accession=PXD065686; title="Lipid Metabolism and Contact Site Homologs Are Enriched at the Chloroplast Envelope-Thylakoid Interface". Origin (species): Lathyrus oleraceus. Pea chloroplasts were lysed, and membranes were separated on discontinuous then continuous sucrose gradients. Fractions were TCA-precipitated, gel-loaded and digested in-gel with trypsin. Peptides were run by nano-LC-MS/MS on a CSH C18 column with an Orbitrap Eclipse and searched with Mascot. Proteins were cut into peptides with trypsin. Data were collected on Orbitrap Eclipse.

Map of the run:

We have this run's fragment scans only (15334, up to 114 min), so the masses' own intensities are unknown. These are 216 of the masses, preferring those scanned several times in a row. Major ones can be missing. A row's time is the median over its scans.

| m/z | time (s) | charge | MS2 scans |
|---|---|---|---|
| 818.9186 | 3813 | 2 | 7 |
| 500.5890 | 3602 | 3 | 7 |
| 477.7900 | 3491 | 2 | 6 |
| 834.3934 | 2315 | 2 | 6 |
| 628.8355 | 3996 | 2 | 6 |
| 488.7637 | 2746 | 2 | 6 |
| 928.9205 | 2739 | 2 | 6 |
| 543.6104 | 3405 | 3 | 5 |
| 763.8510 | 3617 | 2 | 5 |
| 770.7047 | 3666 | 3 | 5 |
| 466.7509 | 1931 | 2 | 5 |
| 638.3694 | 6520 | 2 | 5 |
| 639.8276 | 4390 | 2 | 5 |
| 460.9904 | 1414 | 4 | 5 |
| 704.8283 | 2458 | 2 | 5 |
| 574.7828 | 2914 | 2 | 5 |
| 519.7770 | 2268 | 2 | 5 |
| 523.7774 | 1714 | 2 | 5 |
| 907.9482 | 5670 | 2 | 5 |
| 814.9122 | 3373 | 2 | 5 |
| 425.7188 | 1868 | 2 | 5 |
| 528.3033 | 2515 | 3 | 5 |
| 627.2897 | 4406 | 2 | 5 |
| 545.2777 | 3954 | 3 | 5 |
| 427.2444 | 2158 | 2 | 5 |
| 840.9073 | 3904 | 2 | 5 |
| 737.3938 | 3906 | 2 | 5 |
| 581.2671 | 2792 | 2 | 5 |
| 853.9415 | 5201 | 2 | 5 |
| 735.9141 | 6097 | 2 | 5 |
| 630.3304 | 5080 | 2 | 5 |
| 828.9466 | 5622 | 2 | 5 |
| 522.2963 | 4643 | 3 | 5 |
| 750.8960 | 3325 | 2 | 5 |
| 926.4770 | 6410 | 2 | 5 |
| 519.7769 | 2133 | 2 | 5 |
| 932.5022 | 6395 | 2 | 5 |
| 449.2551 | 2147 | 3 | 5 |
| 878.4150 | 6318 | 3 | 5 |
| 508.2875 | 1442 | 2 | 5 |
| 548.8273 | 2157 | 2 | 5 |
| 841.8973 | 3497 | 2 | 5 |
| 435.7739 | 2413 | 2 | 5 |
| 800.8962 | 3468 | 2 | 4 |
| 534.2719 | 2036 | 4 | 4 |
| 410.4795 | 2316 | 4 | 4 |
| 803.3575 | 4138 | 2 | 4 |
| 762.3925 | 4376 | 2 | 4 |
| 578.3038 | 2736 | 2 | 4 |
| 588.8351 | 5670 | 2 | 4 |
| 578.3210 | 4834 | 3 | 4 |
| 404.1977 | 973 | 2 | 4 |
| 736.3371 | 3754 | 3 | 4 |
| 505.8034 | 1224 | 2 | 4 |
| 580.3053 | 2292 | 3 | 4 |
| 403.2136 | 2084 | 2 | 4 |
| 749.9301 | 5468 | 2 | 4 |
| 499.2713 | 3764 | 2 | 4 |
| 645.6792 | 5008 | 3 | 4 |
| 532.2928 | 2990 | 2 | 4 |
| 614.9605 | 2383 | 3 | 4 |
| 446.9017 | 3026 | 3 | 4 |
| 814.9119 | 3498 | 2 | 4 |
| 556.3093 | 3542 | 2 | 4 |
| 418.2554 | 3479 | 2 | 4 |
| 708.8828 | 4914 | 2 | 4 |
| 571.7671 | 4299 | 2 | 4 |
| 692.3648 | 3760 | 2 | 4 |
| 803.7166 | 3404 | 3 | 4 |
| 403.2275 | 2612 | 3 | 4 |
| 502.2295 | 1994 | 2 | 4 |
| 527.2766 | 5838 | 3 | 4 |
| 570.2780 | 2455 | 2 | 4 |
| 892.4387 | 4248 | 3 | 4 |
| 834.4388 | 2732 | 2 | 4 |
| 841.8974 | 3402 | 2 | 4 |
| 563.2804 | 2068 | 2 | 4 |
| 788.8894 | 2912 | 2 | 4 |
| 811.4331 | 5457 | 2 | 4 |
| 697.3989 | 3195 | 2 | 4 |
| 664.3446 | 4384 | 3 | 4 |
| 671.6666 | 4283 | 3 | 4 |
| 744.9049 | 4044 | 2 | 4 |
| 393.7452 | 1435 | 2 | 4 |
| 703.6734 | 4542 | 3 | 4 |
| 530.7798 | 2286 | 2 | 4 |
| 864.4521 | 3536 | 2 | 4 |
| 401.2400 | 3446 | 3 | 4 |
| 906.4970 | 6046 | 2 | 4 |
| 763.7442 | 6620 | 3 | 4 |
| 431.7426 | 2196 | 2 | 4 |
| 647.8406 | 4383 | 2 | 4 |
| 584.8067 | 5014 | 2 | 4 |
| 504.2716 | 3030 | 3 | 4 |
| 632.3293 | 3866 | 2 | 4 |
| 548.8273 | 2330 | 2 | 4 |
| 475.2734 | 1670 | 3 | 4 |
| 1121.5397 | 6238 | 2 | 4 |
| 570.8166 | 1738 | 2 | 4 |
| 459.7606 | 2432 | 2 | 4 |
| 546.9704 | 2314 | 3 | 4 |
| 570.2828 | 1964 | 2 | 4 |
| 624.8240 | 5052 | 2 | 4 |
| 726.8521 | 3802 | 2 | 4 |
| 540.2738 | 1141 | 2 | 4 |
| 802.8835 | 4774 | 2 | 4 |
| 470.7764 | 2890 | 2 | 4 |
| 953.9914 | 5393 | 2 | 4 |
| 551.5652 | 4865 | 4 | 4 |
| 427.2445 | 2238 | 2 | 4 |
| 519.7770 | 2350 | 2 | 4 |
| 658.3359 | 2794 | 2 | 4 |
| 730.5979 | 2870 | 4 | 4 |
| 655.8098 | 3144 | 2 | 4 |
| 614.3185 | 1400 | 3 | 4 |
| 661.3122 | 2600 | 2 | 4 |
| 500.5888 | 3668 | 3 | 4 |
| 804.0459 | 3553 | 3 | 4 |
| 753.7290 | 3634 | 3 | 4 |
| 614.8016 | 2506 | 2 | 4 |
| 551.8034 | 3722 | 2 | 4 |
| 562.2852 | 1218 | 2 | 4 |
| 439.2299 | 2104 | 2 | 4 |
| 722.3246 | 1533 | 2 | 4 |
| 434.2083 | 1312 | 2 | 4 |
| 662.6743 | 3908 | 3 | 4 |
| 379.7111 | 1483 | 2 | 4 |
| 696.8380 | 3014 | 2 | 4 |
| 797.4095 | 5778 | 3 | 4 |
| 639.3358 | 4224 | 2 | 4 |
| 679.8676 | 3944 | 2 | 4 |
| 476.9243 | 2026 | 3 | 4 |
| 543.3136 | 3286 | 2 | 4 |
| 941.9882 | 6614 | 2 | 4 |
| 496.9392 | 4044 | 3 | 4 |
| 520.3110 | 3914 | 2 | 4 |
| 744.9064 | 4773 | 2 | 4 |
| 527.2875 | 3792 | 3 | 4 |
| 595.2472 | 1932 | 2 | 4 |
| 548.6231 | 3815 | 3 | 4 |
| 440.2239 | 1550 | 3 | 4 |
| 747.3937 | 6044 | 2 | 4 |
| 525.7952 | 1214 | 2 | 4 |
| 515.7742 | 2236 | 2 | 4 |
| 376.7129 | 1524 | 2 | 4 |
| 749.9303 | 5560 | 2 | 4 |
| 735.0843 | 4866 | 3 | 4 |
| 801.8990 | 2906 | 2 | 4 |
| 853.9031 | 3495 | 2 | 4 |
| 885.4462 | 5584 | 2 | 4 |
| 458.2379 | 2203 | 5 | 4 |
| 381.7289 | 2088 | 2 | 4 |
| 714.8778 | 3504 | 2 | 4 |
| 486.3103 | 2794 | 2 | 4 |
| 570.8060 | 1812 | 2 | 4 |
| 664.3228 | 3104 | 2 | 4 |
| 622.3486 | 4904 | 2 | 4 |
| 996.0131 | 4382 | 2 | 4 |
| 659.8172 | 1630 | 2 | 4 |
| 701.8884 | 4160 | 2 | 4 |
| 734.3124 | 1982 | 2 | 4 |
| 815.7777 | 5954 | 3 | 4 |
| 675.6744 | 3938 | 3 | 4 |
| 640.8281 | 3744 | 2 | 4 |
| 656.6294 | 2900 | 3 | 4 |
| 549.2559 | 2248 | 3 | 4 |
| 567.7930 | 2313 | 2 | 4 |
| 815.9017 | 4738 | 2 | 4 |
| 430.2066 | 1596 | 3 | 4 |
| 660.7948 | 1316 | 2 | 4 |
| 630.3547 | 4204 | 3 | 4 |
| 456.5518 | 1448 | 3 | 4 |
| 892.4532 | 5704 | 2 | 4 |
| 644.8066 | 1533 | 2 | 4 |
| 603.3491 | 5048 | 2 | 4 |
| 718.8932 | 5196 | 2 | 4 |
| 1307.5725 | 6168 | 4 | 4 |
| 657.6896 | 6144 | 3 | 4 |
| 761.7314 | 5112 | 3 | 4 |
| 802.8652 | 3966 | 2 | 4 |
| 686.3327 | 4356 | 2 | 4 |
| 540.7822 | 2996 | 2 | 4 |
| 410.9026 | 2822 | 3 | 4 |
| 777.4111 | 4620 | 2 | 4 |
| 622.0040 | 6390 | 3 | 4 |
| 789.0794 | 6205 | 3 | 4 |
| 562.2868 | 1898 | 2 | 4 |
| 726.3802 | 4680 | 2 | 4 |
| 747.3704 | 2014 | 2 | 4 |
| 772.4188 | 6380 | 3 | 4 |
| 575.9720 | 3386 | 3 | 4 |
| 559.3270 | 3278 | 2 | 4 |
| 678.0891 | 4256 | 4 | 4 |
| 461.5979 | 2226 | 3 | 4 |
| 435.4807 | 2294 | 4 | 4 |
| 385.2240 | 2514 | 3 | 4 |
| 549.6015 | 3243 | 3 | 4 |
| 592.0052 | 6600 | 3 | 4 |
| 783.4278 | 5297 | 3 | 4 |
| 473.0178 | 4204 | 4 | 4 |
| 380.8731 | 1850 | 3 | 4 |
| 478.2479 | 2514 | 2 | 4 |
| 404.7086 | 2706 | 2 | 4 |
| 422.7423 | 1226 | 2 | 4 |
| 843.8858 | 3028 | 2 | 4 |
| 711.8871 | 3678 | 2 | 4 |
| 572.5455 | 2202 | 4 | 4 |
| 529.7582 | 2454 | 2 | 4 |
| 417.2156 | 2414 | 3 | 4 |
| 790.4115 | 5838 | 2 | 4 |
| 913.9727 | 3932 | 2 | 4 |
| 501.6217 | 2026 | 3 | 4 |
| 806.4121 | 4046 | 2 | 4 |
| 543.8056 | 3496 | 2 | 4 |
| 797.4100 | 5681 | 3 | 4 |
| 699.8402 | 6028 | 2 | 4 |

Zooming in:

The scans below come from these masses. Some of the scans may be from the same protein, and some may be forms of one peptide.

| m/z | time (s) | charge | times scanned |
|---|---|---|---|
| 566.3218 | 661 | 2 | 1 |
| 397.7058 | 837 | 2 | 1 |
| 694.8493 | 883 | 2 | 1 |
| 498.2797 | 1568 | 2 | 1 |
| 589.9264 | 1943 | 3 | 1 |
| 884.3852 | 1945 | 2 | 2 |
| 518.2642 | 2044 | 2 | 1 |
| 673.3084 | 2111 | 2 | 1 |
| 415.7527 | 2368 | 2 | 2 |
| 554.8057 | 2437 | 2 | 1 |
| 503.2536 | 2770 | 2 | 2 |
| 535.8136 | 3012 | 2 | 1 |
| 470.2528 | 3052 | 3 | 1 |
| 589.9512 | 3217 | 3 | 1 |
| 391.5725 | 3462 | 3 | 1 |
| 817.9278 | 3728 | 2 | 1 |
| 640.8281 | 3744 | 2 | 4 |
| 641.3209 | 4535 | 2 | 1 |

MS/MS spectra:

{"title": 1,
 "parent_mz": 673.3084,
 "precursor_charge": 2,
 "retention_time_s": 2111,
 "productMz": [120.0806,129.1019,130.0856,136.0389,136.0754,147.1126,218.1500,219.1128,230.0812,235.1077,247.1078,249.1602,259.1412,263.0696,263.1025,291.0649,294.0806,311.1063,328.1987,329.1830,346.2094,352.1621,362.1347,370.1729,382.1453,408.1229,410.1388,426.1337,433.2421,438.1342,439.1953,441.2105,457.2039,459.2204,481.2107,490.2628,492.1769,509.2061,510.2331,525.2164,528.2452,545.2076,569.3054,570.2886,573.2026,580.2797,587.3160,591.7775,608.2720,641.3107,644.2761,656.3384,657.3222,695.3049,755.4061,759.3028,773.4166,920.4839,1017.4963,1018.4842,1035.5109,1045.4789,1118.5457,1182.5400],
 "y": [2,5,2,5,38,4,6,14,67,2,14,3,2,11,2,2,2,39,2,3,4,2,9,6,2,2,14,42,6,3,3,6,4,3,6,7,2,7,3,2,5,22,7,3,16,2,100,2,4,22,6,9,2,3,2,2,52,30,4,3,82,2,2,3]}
Call: YM[Oxidation]DFVSPGSQAK (confident)
Protein: Chlorophyll a-b binding protein, chloroplastic (KIW84_051475, A0A9D5AG01)
Ions assigned: 120.0806: Imm-F | 129.1019: y1-H2O | 130.0856: y1-NH3 | 136.0754: Imm-Y | 147.1126: y1 | 218.1500: y2 | 235.1077: internal DF-CO | 247.1078: b2-CH4SO | 263.0696: internal M[Oxidation]D | 263.1025: internal DF | 311.1063: b2 | 328.1987: y3-H2O | 329.1830: y3-NH3 | 346.2094: y3 | 362.1347: b3-CH4SO | 370.1729: internal PGSQ | 408.1229: b3-H2O | 410.1388: internal M[Oxidation]DF | 426.1337: b3 | 433.2421: y4 | 441.2105: internal PGSQA | 490.2628: y5 | 509.2061: b4-CH4SO | 545.2076: a4 | 569.3054: y6-H2O | 570.2886: y6-NH3 | 573.2026: b4 | 587.3160: y6 | 591.7775: y11(2+) | 608.2720: b5-CH4SO | 641.3107: precursor-CH4SO(2+) | 656.3384: y7-H2O | 657.3222: y7-NH3 | 695.3049: b6-CH4SO | 755.4061: y8-H2O | 759.3028: b6 | 773.4166: y8 | 920.4839: y9 | 1017.4963: y10-H2O | 1018.4842: y10-NH3 | 1035.5109: y10 | 1118.5457: y11-CH4SO | 1182.5400: y11

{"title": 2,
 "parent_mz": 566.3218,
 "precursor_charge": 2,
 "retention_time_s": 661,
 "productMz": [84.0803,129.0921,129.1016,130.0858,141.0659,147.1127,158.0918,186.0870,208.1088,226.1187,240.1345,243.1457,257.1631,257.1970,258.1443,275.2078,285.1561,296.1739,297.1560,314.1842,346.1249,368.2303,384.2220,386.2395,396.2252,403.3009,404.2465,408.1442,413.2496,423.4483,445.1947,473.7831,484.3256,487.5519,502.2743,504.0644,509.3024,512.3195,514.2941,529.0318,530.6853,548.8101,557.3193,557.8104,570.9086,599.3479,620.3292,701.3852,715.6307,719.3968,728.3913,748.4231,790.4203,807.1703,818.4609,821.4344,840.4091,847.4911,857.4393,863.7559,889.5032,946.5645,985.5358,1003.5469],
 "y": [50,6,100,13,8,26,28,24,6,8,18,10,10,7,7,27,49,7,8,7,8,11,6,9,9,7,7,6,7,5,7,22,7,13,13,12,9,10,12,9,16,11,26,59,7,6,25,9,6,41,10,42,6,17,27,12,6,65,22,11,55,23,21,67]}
Call: KNAVVSEEKK (confident)
Protein: AAA+ ATPase domain-containing protein (KIW84_050337, A0A9D5A987)
Ions assigned: 84.0803: Imm-K-NH3 | 129.1016: y1-H2O | 130.0858: y1-NH3 | 147.1127: y1 | 158.0918: internal NA-CO | 186.0870: internal NA | 226.1187: b2-NH3 | 240.1345: internal EK-H2O | 243.1457: b2 | 257.1970: y2-H2O | 258.1443: internal EK | 275.2078: y2 | 285.1561: internal NAV | 296.1739: b3-H2O | 297.1560: b3-NH3 | 314.1842: b3 | 346.1249: internal SEE | 384.2220: internal NAVV | 386.2395: y3-H2O | 396.2252: b4-NH3 | 404.2465: y3 | 413.2496: b4 | 445.1947: internal VSEE | 484.3256: a5 | 502.2743: y9(2+) | 512.3195: b5 | 557.3193: precursor-H2O(2+) | 557.8104: precursor-NH3(2+) | 599.3479: b6 | 620.3292: y5 | 701.3852: y6-H2O | 719.3968: y6 | 728.3913: b7 | 818.4609: y7 | 840.4091: b8-NH3 | 857.4393: b8 | 889.5032: y8 | 985.5358: b9 | 1003.5469: y9

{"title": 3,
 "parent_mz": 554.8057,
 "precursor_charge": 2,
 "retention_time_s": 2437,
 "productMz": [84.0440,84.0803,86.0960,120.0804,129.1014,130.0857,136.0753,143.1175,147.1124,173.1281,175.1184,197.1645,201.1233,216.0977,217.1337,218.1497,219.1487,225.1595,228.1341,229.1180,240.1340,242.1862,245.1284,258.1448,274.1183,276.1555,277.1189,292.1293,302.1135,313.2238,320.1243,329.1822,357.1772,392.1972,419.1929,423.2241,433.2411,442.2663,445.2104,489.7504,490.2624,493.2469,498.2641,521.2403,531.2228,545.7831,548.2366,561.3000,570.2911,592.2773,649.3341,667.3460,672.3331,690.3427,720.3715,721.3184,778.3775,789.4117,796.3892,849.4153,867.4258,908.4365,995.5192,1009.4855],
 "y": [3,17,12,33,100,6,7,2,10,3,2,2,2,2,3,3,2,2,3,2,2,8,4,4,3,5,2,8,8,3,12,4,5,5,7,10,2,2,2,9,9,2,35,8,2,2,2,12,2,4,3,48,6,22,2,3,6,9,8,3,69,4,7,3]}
Call: IKAEPFFEK (confident)
Protein: Iron-sulfur cluster biosynthesis family protein (KIW84_035019, A0A9D4Y1R8)
Ions assigned: 84.0440: Imm-E-H2O | 84.0803: Imm-K-NH3 | 86.0960: Imm-L/I | 120.0804: Imm-F | 129.1014: y1-H2O | 130.0857: y1-NH3 | 147.1124: y1 | 217.1337: internal PF-CO | 225.1595: b2-NH3 | 242.1862: b2 | 245.1284: internal PF | 258.1448: y2-H2O | 276.1555: y2 | 277.1189: internal FE | 313.2238: b3 | 329.1822: internal KAE | 392.1972: internal PFF | 423.2241: y3 | 442.2663: b4 | 445.2104: internal AEPF | 489.7504: y8-NH3(2+) | 498.2641: y8(2+) | 521.2403: internal EPFF | 570.2911: y4 | 649.3341: y5-H2O | 667.3460: y5 | 778.3775: y6-H2O | 796.3892: y6 | 849.4153: y7-H2O | 867.4258: y7 | 995.5192: y8

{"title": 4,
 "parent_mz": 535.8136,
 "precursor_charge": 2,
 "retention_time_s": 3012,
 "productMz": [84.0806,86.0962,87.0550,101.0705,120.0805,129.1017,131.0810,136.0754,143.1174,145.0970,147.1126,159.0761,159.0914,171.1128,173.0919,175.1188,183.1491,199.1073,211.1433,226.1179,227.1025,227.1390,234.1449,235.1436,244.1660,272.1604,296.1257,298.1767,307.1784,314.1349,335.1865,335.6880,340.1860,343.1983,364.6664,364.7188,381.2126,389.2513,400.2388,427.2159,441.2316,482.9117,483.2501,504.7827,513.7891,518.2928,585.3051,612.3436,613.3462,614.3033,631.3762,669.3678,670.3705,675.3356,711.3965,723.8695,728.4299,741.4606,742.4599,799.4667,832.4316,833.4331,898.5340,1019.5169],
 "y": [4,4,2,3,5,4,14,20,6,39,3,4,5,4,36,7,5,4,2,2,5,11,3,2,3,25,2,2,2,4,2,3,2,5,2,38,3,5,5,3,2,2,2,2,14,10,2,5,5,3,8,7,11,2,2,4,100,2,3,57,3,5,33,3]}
Call: TAVAPLETIR (confident)
Protein: a variant or close relative of Adenine nucleotide transporter bt1 (KIW84_051024, A0A9D4WKY1)
Ions assigned: 86.0962: Imm-L/I | 143.1174: internal AV-CO | 145.0970: a2 | 171.1128: internal AV | 173.0919: b2 | 175.1188: y1 | 183.1491: internal PL-CO | 211.1433: internal PL | 244.1660: a3 | 272.1604: b3 | 340.1860: internal PLE | 343.1983: b4 | 364.7188: y6(2+) | 389.2513: y3 | 400.2388: y7(2+) | 441.2316: internal PLET | 518.2928: y4 | 631.3762: y5 | 711.3965: y6-NH3 | 728.4299: y6 | 799.4667: y7 | 898.5340: y8

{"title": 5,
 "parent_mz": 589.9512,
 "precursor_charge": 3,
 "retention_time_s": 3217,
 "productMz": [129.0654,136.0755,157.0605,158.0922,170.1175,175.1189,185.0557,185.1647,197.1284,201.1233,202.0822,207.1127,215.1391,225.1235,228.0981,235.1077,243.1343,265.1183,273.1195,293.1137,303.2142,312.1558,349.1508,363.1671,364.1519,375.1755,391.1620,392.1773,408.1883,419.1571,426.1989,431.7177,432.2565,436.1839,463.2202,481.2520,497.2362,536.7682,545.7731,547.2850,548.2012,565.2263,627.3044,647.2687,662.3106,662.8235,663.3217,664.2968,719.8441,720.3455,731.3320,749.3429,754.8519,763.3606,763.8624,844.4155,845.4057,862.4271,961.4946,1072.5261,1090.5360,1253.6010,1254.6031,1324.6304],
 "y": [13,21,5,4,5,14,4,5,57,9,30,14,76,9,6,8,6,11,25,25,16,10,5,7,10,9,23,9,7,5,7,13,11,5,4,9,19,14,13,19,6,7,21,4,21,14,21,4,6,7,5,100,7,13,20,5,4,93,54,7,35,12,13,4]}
Call: unknown

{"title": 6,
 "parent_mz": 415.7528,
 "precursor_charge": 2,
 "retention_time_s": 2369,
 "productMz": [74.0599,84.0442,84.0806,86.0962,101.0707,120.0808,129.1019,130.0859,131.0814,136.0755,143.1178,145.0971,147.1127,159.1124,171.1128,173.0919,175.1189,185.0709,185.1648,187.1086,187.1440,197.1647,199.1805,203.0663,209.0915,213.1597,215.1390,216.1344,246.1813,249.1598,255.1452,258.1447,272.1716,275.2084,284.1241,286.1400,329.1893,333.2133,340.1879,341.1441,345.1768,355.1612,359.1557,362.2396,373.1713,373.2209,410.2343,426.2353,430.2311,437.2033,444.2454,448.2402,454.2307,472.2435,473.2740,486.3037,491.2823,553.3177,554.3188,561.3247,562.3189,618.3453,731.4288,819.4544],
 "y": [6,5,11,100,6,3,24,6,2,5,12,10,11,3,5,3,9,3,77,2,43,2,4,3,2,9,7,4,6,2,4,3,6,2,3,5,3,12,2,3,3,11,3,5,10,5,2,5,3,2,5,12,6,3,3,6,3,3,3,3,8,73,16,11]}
Call: VIGIDSVK (confident)
Protein: S1 motif domain-containing protein (KIW84_052914, A0A9D4WRB1)
Ions assigned: 84.0806: Imm-K-NH3 | 86.0962: Imm-L/I | 129.1019: y1-H2O | 130.0859: y1-NH3 | 143.1178: internal IG-CO | 147.1127: y1 | 159.1124: internal SV-CO | 171.1128: internal IG | 185.1648: a2 | 187.1086: internal SV | 203.0663: internal DS | 213.1597: b2 | 246.1813: y2 | 286.1400: internal GID | 333.2133: y3 | 373.1713: internal GIDS | 430.2311: y4-H2O | 448.2402: y4 | 561.3247: y5 | 618.3453: y6 | 731.4288: y7
Another precursor seems to contribute: TLIVSGLAESKK [z=3] - 215.1390: b2 | 275.2084: y2 | 362.2396: y3 | 491.2823: y4 | 562.3189: y5 | 819.4544: y8

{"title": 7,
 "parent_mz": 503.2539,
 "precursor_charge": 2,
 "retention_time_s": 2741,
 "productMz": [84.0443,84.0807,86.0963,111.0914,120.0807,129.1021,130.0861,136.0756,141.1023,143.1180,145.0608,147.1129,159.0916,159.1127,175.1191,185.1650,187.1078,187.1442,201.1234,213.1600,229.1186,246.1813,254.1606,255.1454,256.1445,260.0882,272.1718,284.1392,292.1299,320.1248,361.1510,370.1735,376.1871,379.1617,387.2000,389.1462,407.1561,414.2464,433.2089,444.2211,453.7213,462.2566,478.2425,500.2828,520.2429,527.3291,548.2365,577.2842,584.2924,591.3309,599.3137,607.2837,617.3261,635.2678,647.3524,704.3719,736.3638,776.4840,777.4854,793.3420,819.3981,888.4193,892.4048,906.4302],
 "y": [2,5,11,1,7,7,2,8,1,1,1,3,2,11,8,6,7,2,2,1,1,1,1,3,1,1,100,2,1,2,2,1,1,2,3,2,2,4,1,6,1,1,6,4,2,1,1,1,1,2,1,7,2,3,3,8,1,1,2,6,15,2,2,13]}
Call: VISEAM[Oxidation]SPR (tentative)
Protein: LTI65/LTI78 PGEED repeat domain-containing protein (KIW84_075685, A0A9D4VUM3), if the peptide is right
Ions assigned: 84.0443: Imm-E-H2O | 86.0963: Imm-L/I | 175.1191: y1 | 185.1650: a2 | 201.1234: internal IS | 213.1600: b2 | 254.1606: y2-H2O | 255.1454: y2-NH3 | 272.1718: y2 | 453.7213: y8(2+) | 888.4193: y8-H2O | 906.4302: y8

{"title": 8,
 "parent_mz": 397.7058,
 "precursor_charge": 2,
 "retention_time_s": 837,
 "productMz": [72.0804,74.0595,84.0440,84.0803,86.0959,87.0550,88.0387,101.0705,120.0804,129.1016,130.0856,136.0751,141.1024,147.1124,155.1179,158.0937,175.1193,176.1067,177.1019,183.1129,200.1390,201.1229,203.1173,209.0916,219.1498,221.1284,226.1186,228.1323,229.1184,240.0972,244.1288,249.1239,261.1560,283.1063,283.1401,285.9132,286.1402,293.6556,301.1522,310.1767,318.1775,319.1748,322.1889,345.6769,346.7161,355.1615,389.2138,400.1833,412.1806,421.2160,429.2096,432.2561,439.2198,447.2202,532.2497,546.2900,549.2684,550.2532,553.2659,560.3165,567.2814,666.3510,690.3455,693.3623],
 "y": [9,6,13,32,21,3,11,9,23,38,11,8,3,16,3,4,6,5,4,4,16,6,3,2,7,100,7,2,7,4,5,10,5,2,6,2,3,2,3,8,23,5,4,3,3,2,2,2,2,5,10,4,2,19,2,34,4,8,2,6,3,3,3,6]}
Call: TFVEGNK (confident)
Protein: Pentatricopeptide repeat-containing protein (KIW84_066295, A0A9D5A8F1)
Ions assigned: 72.0804: Imm-V | 74.0595: a1 | 84.0440: Imm-E-H2O | 84.0803: Imm-K-NH3 | 87.0550: Imm-N | 120.0804: Imm-F | 129.1016: y1-H2O | 130.0856: y1-NH3 | 147.1124: y1 | 201.1229: internal VE-CO | 221.1284: a2 | 229.1184: internal VE | 244.1288: y2-NH3 | 249.1239: b2 | 261.1560: y2 | 286.1402: internal VEG | 301.1522: y3-NH3 | 318.1775: y3 | 400.1833: internal VEGN | 429.2096: y4-H2O | 447.2202: y4 | 546.2900: y5 | 693.3623: y6

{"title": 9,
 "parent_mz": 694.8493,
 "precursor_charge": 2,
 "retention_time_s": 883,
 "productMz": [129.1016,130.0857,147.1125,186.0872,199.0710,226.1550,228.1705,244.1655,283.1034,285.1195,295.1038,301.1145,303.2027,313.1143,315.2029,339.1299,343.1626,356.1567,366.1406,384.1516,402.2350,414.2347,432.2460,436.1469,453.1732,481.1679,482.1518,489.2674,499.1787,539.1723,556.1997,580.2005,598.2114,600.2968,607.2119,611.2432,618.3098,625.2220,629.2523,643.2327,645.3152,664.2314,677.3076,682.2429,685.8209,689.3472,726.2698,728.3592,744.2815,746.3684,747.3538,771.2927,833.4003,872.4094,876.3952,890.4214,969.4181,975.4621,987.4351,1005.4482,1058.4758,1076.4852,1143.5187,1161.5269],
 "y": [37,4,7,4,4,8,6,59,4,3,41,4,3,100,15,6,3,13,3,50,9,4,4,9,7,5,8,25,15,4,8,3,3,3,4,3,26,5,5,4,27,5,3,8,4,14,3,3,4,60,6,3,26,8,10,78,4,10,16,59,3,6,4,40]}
Call: VKGEVEEGEEGVK (fairly confident)
Protein: Adenine nucleotide transporter bt1 (KIW84_051024, A0A9D4WKY1)
Ions assigned: 129.1016: y1-H2O | 130.0857: y1-NH3 | 147.1125: y1 | 228.1705: b2 | 303.2027: y3 | 414.2347: b4 | 432.2460: y4 | 600.2968: y6-H2O | 618.3098: y6 | 645.3152: y12(2+) | 747.3538: y7 | 876.3952: y8 | 975.4621: y9 | 1143.5187: b11 | 1161.5269: y11

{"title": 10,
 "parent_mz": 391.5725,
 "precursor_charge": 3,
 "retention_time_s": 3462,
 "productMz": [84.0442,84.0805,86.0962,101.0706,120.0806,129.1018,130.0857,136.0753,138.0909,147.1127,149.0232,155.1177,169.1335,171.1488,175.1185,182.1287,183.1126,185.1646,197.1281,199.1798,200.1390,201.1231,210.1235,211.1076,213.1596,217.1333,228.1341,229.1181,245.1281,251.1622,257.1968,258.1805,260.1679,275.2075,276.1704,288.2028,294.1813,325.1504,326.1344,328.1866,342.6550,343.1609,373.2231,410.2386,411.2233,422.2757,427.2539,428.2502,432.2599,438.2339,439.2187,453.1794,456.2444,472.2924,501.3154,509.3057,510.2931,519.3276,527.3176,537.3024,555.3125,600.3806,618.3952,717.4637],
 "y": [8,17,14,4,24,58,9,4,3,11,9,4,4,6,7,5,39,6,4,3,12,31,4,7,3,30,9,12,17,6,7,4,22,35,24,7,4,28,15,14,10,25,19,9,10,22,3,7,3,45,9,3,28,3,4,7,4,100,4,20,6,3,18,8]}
Call: QVDLVVPFKK (confident)
Protein: Uncharacterized protein (KIW84_011416, A0A9D5GUX1)
Ions assigned: 84.0442: Imm-Q-NH3 | 84.0805: Imm-K-NH3 | 86.0962: Imm-L/I | 101.0706: a1 | 120.0806: Imm-F | 129.1018: y1-H2O | 130.0857: y1-NH3 | 147.1127: y1 | 169.1335: internal VP-CO | 185.1646: internal LV-CO | 197.1281: internal VP | 200.1390: a2 | 201.1231: internal DL-CO | 210.1235: b2-H2O | 211.1076: b2-NH3 | 213.1596: internal LV | 217.1333: internal PF-CO | 228.1341: b2 | 229.1181: internal DL | 245.1281: internal PF | 257.1968: y2-H2O | 258.1805: y2-NH3 | 260.1679: y4(2+) | 275.2075: y2 | 276.1704: internal FK | 325.1504: b3-H2O | 326.1344: b3-NH3 | 328.1866: internal VDL | 343.1609: b3 | 373.2231: internal PFK | 422.2757: y3 | 427.2539: internal VDLV | 428.2502: a4 | 438.2339: b4-H2O | 439.2187: b4-NH3 | 456.2444: b4 | 472.2924: internal VPFK | 501.3154: y4-H2O | 519.3276: y4 | 527.3176: a5 | 537.3024: b5-H2O | 555.3125: b5 | 618.3952: y5 | 717.4637: y6

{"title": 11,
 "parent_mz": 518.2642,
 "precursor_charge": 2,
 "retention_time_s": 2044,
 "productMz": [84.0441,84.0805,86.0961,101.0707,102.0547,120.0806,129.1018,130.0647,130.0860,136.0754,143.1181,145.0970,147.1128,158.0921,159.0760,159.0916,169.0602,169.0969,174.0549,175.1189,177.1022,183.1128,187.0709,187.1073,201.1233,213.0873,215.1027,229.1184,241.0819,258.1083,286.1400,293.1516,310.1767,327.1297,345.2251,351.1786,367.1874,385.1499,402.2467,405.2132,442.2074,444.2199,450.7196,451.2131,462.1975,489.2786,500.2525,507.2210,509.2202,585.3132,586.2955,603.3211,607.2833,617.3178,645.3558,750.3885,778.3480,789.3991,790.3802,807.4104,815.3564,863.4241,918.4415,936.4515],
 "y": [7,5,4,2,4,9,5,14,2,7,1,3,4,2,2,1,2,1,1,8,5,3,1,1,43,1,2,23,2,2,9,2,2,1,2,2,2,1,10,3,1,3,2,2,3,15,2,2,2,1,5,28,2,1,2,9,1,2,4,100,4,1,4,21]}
Call: VEGFNSGGLR (confident)
Protein: S1 motif domain-containing protein (KIW84_052914, A0A9D4WRB1)
Ions assigned: 84.0441: Imm-E-H2O | 86.0961: Imm-L/I | 102.0547: Imm-E | 120.0806: Imm-F | 158.0921: y1-NH3 | 159.0760: internal EG-CO | 169.0602: internal EG-H2O | 175.1189: y1 | 187.0709: internal EG | 201.1233: a2 | 229.1184: b2 | 286.1400: b3 | 345.2251: y3 | 367.1874: y7-NH3(2+) | 402.2467: y4 | 489.2786: y5 | 585.3132: y6-H2O | 586.2955: y6-NH3 | 603.3211: y6 | 750.3885: y7 | 789.3991: y8-H2O | 790.3802: y8-NH3 | 807.4104: y8 | 918.4415: y9-H2O | 936.4515: y9

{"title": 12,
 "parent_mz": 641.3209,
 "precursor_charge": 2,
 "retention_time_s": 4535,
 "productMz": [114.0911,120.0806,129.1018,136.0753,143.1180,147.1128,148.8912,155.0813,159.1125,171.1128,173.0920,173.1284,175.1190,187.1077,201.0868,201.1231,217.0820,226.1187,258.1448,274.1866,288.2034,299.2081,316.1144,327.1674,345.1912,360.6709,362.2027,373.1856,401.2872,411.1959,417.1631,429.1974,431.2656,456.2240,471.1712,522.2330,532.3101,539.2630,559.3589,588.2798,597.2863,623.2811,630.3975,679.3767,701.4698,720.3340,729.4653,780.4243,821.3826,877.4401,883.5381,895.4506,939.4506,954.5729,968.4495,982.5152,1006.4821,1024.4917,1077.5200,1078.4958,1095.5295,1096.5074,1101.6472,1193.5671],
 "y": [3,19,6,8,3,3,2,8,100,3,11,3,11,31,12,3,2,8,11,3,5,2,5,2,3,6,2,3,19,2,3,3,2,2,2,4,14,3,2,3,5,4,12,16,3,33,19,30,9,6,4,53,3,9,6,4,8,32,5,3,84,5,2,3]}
Call: SVAEDTYN[Deamidated]ILR (confident)
Protein: Outer envelope pore protein 16 (KIW84_057846, A0A9D4X498)
Ions assigned: 136.0753: Imm-Y | 143.1180: internal VA-CO | 159.1125: a2 | 171.1128: internal VA | 173.0920: internal AE-CO | 175.1190: y1 | 187.1077: b2 | 201.0868: internal AE | 217.0820: internal DT | 258.1448: b3 | 288.2034: y2 | 316.1144: internal AED | 401.2872: y3 | 417.1631: internal AEDT | 539.2630: y9-H2O(2+) | 679.3767: y5 | 780.4243: y6 | 877.4401: y7-H2O | 895.4506: y7 | 1006.4821: y8-H2O | 1024.4917: y8 | 1077.5200: y9-H2O | 1078.4958: y9-NH3 | 1095.5295: y9

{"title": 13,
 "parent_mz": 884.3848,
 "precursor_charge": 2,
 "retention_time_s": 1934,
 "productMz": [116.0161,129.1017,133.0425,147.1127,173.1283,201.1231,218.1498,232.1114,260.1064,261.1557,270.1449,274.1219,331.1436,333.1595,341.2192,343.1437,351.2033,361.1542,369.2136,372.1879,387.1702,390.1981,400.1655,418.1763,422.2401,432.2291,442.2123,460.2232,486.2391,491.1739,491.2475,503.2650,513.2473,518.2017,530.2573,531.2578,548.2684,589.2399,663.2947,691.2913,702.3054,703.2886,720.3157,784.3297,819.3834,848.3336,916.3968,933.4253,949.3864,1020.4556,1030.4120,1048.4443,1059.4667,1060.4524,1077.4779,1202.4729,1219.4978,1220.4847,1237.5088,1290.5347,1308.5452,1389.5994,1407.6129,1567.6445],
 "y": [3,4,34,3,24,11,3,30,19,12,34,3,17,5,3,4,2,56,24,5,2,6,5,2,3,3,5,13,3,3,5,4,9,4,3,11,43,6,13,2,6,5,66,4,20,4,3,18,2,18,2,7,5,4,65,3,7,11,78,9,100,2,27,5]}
Call: SLC[Carbamidomethyl]VAC[Carbamidomethyl]GSNVGDGTENK (confident)
Protein: Dityrosine synthesis enzyme (KIW84_075719, A0A9D4VUE5)
Ions assigned: 129.1017: y1-H2O | 133.0425: Imm-C(cam) | 147.1127: y1 | 173.1283: a2 | 201.1231: b2 | 232.1114: internal C[Carbamidomethyl]V-CO | 260.1064: internal C[Carbamidomethyl]V | 261.1557: y2 | 274.1219: internal LC[Carbamidomethyl] | 331.1436: internal C[Carbamidomethyl]VA | 333.1595: a3 | 343.1437: b3-H2O | 361.1542: b3 | 372.1879: y3-H2O | 390.1981: y3 | 432.2291: a4 | 442.2123: b4-H2O | 460.2232: b4 | 491.1739: internal C[Carbamidomethyl]VAC[Carbamidomethyl] | 491.2475: y4 | 503.2650: a5 | 513.2473: b5-H2O | 530.2573: y5-H2O | 531.2578: b5 | 548.2684: y5 | 663.2947: y6 | 691.2913: b6 | 702.3054: y7-H2O | 703.2886: y7-NH3 | 720.3157: y7 | 784.3297: y15(2+) | 819.3834: y8 | 916.3968: y9-NH3 | 933.4253: y9 | 949.3864: b9 | 1020.4556: y10 | 1048.4443: b10 | 1059.4667: y11-H2O | 1060.4524: y11-NH3 | 1077.4779: y11 | 1219.4978: y12-H2O | 1237.5088: y12 | 1290.5347: y13-H2O | 1308.5452: y13 | 1389.5994: y14-H2O | 1407.6129: y14 | 1567.6445: y15

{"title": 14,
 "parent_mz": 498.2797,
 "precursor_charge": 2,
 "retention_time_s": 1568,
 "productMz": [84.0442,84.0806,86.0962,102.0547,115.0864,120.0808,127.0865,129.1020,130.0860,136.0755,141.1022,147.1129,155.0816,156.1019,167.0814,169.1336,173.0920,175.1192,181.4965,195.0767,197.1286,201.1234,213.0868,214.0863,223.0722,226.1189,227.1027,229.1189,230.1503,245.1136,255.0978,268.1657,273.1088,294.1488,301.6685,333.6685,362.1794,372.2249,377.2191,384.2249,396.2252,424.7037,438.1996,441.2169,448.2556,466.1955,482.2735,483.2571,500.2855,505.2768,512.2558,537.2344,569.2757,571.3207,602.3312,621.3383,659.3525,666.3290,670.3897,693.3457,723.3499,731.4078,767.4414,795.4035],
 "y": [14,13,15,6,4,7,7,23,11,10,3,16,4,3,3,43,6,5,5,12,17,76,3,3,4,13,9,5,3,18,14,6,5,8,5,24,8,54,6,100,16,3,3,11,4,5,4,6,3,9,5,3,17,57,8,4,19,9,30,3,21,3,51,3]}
Call: DIPVAQPQK (confident)
Protein: Vacuolar protein sorting-associated protein 13 VPS13 adaptor binding domain-containing protein (KIW84_042736, A0A9D4XGB1)
Ions assigned: 84.0442: Imm-Q-NH3 | 84.0806: Imm-K-NH3 | 86.0962: Imm-L/I | 129.1020: y1-H2O | 130.0860: y1-NH3 | 147.1129: y1 | 169.1336: internal PV-CO | 197.1286: internal PV | 201.1234: a2 | 226.1189: internal QP | 229.1189: b2 | 268.1657: internal PVA | 372.2249: y3 | 384.2249: y7(2+) | 396.2252: internal PVAQ | 482.2735: y4-H2O | 483.2571: y4-NH3 | 500.2855: y4 | 571.3207: y5 | 621.3383: internal PVAQPQ | 670.3897: y6 | 767.4414: y7

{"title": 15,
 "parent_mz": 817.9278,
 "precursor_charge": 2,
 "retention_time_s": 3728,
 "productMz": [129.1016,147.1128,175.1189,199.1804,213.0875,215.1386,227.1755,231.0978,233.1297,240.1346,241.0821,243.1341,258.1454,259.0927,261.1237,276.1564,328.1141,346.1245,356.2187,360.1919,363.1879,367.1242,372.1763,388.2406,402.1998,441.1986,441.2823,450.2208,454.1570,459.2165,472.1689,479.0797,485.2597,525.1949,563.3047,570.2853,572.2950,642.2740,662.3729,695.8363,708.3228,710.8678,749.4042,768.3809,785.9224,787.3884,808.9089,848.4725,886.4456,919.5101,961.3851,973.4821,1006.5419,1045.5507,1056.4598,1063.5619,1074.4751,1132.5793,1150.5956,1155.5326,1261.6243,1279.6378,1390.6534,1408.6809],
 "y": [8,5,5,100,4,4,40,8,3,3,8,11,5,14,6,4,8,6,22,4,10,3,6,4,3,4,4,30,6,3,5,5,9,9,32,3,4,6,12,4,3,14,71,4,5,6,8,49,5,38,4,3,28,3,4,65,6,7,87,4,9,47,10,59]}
Call: LIEESGSAVSVLSSEK (confident)
Protein: Pentatricopeptide repeat-containing protein (KIW84_066295, A0A9D5A8F1)
Ions assigned: 129.1016: y1-H2O | 147.1128: y1 | 199.1804: a2 | 215.1386: internal IE-CO | 227.1755: b2 | 231.0978: internal EE-CO | 241.0821: internal EE-H2O | 243.1341: internal IE | 258.1454: y2-H2O | 259.0927: internal EE | 276.1564: y2 | 328.1141: internal EES-H2O | 346.1245: internal EES | 356.2187: b3 | 363.1879: y3 | 372.1763: internal IEE | 450.2208: y4 | 485.2597: b4 | 563.3047: y5 | 572.2950: b5 | 662.3729: y6 | 695.8363: y14-H2O(2+) | 749.4042: y7 | 787.3884: b8 | 848.4725: y8 | 886.4456: b9 | 919.5101: y9 | 973.4821: b10 | 1006.5419: y10 | 1045.5507: y11-H2O | 1063.5619: y11 | 1132.5793: y12-H2O | 1150.5956: y12 | 1261.6243: y13-H2O | 1279.6378: y13 | 1408.6809: y14

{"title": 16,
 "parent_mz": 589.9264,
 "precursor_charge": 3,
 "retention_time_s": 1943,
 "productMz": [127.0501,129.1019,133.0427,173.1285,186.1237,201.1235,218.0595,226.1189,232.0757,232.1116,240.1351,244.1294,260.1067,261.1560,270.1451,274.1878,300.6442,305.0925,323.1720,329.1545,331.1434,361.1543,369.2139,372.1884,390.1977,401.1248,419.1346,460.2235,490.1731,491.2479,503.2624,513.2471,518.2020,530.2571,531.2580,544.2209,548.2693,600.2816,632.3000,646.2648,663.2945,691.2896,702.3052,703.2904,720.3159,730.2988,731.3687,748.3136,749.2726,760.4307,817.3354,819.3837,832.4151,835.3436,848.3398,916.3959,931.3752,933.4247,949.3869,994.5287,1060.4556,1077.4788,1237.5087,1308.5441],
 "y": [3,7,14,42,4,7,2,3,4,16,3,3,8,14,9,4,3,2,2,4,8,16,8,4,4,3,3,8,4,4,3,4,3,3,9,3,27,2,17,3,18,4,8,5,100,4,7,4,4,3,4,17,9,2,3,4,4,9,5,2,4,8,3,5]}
Same neutral mass as scan 13, at another charge and at about the same time. Recurring here: that scan's y5, y6, y7, y8, y9, y11, y12 and y13.
Call: SLC[Carbamidomethyl]VAC[Carbamidomethyl]GSNVGDGTENK (confident)
Protein: Dityrosine synthesis enzyme (KIW84_075719, A0A9D4VUE5)
Ions assigned: 129.1019: y1-H2O | 133.0427: Imm-C(cam) | 173.1285: a2 | 201.1235: b2 | 218.0595: internal C[Carbamidomethyl]G | 232.0757: internal AC[Carbamidomethyl] | 232.1116: internal C[Carbamidomethyl]V-CO | 244.1294: y2-NH3 | 260.1067: internal C[Carbamidomethyl]V | 261.1560: y2 | 305.0925: internal C[Carbamidomethyl]GS | 331.1434: internal C[Carbamidomethyl]VA | 361.1543: b3 | 372.1884: y3-H2O | 390.1977: y3 | 419.1346: internal C[Carbamidomethyl]GSN | 460.2235: b4 | 491.2479: y4 | 503.2624: a5 | 513.2471: b5-H2O | 530.2571: y5-H2O | 531.2580: b5 | 548.2693: y5 | 646.2648: y6-NH3 | 663.2945: y6 | 691.2896: b6 | 702.3052: y7-H2O | 703.2904: y7-NH3 | 720.3159: y7 | 730.2988: b7-H2O | 748.3136: b7 | 817.3354: b8-H2O | 819.3837: y8 | 835.3436: b8 | 916.3959: y9-NH3 | 931.3752: b9-H2O | 933.4247: y9 | 949.3869: b9 | 1060.4556: y11-NH3 | 1077.4788: y11 | 1237.5087: y12 | 1308.5441: y13

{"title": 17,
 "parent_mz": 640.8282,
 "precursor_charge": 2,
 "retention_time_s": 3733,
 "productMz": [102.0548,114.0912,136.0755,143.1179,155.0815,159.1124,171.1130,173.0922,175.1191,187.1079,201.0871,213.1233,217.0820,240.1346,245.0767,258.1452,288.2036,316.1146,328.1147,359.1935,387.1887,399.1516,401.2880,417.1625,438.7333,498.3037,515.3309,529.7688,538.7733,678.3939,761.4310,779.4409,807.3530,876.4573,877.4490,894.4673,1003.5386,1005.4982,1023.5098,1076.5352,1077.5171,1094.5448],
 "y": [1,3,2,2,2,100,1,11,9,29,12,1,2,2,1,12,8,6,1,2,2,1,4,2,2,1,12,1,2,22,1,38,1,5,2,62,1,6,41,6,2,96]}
Against scan 12, this peptide measures about 0.99 Da lighter. Recurring here: scan 12's b2, b3, y1, y2 and y3. Shifted by that mass: scan 12's y5 to 678.3939, y6 to 779.4409, y7 to 894.4673, y8 to 1023.5098, y9 to 1094.5448.
Call: SVAEDTYNILR (confident)
Protein: Outer envelope pore protein 16 (KIW84_057846, A0A9D4X498)
Ions assigned: 102.0548: Imm-E | 136.0755: Imm-Y | 143.1179: internal VA-CO | 159.1124: a2 | 171.1130: internal VA | 173.0922: internal AE-CO | 175.1191: y1 | 187.1079: b2 | 201.0871: internal AE | 217.0820: internal DT | 240.1346: b3-H2O | 245.0767: internal ED | 258.1452: b3 | 288.2036: y2 | 316.1146: internal AED | 359.1935: a4 | 387.1887: b4 | 401.2880: y3 | 417.1625: internal AEDT | 438.7333: y7-H2O(2+) | 498.3037: y4-NH3 | 515.3309: y4 | 538.7733: y9-H2O(2+) | 678.3939: y5 | 761.4310: y6-H2O | 779.4409: y6 | 876.4573: y7-H2O | 877.4490: y7-NH3 | 894.4673: y7 | 1005.4982: y8-H2O | 1023.5098: y8 | 1076.5352: y9-H2O | 1077.5171: y9-NH3 | 1094.5448: y9

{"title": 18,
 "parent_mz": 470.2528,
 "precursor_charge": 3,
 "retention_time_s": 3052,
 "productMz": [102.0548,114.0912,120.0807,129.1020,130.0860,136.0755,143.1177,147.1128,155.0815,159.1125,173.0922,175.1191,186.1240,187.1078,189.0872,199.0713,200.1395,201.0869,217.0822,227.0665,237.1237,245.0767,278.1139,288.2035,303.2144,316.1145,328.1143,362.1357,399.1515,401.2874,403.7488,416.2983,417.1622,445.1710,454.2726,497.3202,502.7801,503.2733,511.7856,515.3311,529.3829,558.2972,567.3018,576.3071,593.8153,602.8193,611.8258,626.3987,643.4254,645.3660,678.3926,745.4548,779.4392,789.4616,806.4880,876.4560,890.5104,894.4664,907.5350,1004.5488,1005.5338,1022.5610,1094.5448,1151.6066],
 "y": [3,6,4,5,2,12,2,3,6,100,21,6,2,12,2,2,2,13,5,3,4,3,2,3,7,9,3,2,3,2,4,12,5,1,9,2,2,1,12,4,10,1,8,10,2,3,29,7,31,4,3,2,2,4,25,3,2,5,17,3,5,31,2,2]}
Against scan 17, this peptide measures about 128.09 Da heavier. Recurring here: scan 17's b2. Shifted by that mass: that scan's y1 to 303.2144 (y2 here), y2 to 416.2983 (y3 here), y3 to 529.3829 (y4 here), y4 to 643.4254 (y5 here), y5 to 806.4880 (y6 here).
Call: SVAEDTYNILRK (confident)
Protein: Outer envelope pore protein 16 (KIW84_057846, A0A9D4X498)
Ions assigned: 102.0548: Imm-E | 129.1020: y1-H2O | 130.0860: y1-NH3 | 136.0755: Imm-Y | 147.1128: y1 | 159.1125: a2 | 173.0922: internal AE-CO | 187.1078: b2 | 189.0872: internal DT-CO | 199.0713: internal DT-H2O | 200.1395: y3-NH3(2+) | 201.0869: internal AE | 217.0822: internal DT | 227.0665: internal ED-H2O | 245.0767: internal ED | 278.1139: internal YN | 303.2144: y2 | 316.1145: internal AED | 403.7488: y6(2+) | 416.2983: y3 | 417.1622: internal AEDT | 454.2726: y7(2+) | 497.3202: internal NILR | 502.7801: y8-H2O(2+) | 503.2733: y8-NH3(2+) | 511.7856: y8(2+) | 529.3829: y4 | 567.3018: y9-H2O(2+) | 576.3071: y9(2+) | 602.8193: y10-H2O(2+) | 611.8258: y10(2+) | 626.3987: y5-NH3 | 643.4254: y5 | 789.4616: y6-NH3 | 806.4880: y6 | 890.5104: y7-NH3 | 907.5350: y7 | 1004.5488: y8-H2O | 1005.5338: y8-NH3 | 1022.5610: y8 | 1151.6066: y9

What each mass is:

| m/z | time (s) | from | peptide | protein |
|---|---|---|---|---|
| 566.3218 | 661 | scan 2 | KNAVVSEEKK | AAA+ ATPase domain-containing protein (A0A9D5A987) |
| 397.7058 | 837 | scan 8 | TFVEGNK | Pentatricopeptide repeat-containing protein (A0A9D5A8F1) |
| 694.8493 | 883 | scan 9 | VKGEVEEGEEGVK | Adenine nucleotide transporter bt1 (A0A9D4WKY1) |
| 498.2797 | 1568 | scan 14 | DIPVAQPQK | Vacuolar protein sorting-associated protein 13 VPS13 adaptor binding domain-containing protein (A0A9D4XGB1) |
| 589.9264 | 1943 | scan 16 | SLC[Carbamidomethyl]VAC[Carbamidomethyl]GSNVGDGTENK | Dityrosine synthesis enzyme (A0A9D4VUE5) |
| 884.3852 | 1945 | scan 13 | SLC[Carbamidomethyl]VAC[Carbamidomethyl]GSNVGDGTENK | Dityrosine synthesis enzyme (A0A9D4VUE5) |
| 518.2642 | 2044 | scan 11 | VEGFNSGGLR | S1 motif domain-containing protein (A0A9D4WRB1) |
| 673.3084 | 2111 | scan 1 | YM[Oxidation]DFVSPGSQAK | Chlorophyll a-b binding protein, chloroplastic (A0A9D5AG01) |
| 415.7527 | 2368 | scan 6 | VIGIDSVK | S1 motif domain-containing protein (A0A9D4WRB1) |
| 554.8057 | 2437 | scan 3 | IKAEPFFEK | Iron-sulfur cluster biosynthesis family protein (A0A9D4Y1R8) |
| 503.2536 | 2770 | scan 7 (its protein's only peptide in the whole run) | VISEAM[Oxidation]SPR (only a guess) | LTI65/LTI78 PGEED repeat domain-containing protein (A0A9D4VUM3), if the peptide is right (rests on one peptide) |
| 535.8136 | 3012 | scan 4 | TAVAPLETIR | a variant or close relative of Adenine nucleotide transporter bt1 (A0A9D4WKY1) |
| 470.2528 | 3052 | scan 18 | SVAEDTYNILRK | Outer envelope pore protein 16 (A0A9D4X498) |
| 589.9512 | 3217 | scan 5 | unlabelled | - |
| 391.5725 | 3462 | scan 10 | QVDLVVPFKK | Uncharacterized protein (A0A9D5GUX1) |
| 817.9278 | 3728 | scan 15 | LIEESGSAVSVLSSEK | Pentatricopeptide repeat-containing protein (A0A9D5A8F1) |
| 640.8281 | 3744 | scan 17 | SVAEDTYNILR | Outer envelope pore protein 16 (A0A9D4X498) |
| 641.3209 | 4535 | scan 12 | SVAEDTYN[Deamidated]ILR | Outer envelope pore protein 16 (A0A9D4X498) |

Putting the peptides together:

- Scans 4 and 9: 2 peptides of Adenine nucleotide transporter bt1 (KIW84_051024, A0A9D4WKY1) or of its close relatives.
- Scans 6 and 11: 2 peptides of S1 motif domain-containing protein (KIW84_052914, A0A9D4WRB1). These scans cover residues 116-125 and 257-264 of its 393 residues.
- Scans 8 and 15: 2 peptides of Pentatricopeptide repeat-containing protein (KIW84_066295, A0A9D5A8F1). These scans cover residues 116-131 and 254-260 of its 583 residues.
- Scans 12, 17 and 18: 2 peptides of Outer envelope pore protein 16 (KIW84_057846, A0A9D4X498). These scans cover residues 44-55 of its 146 residues.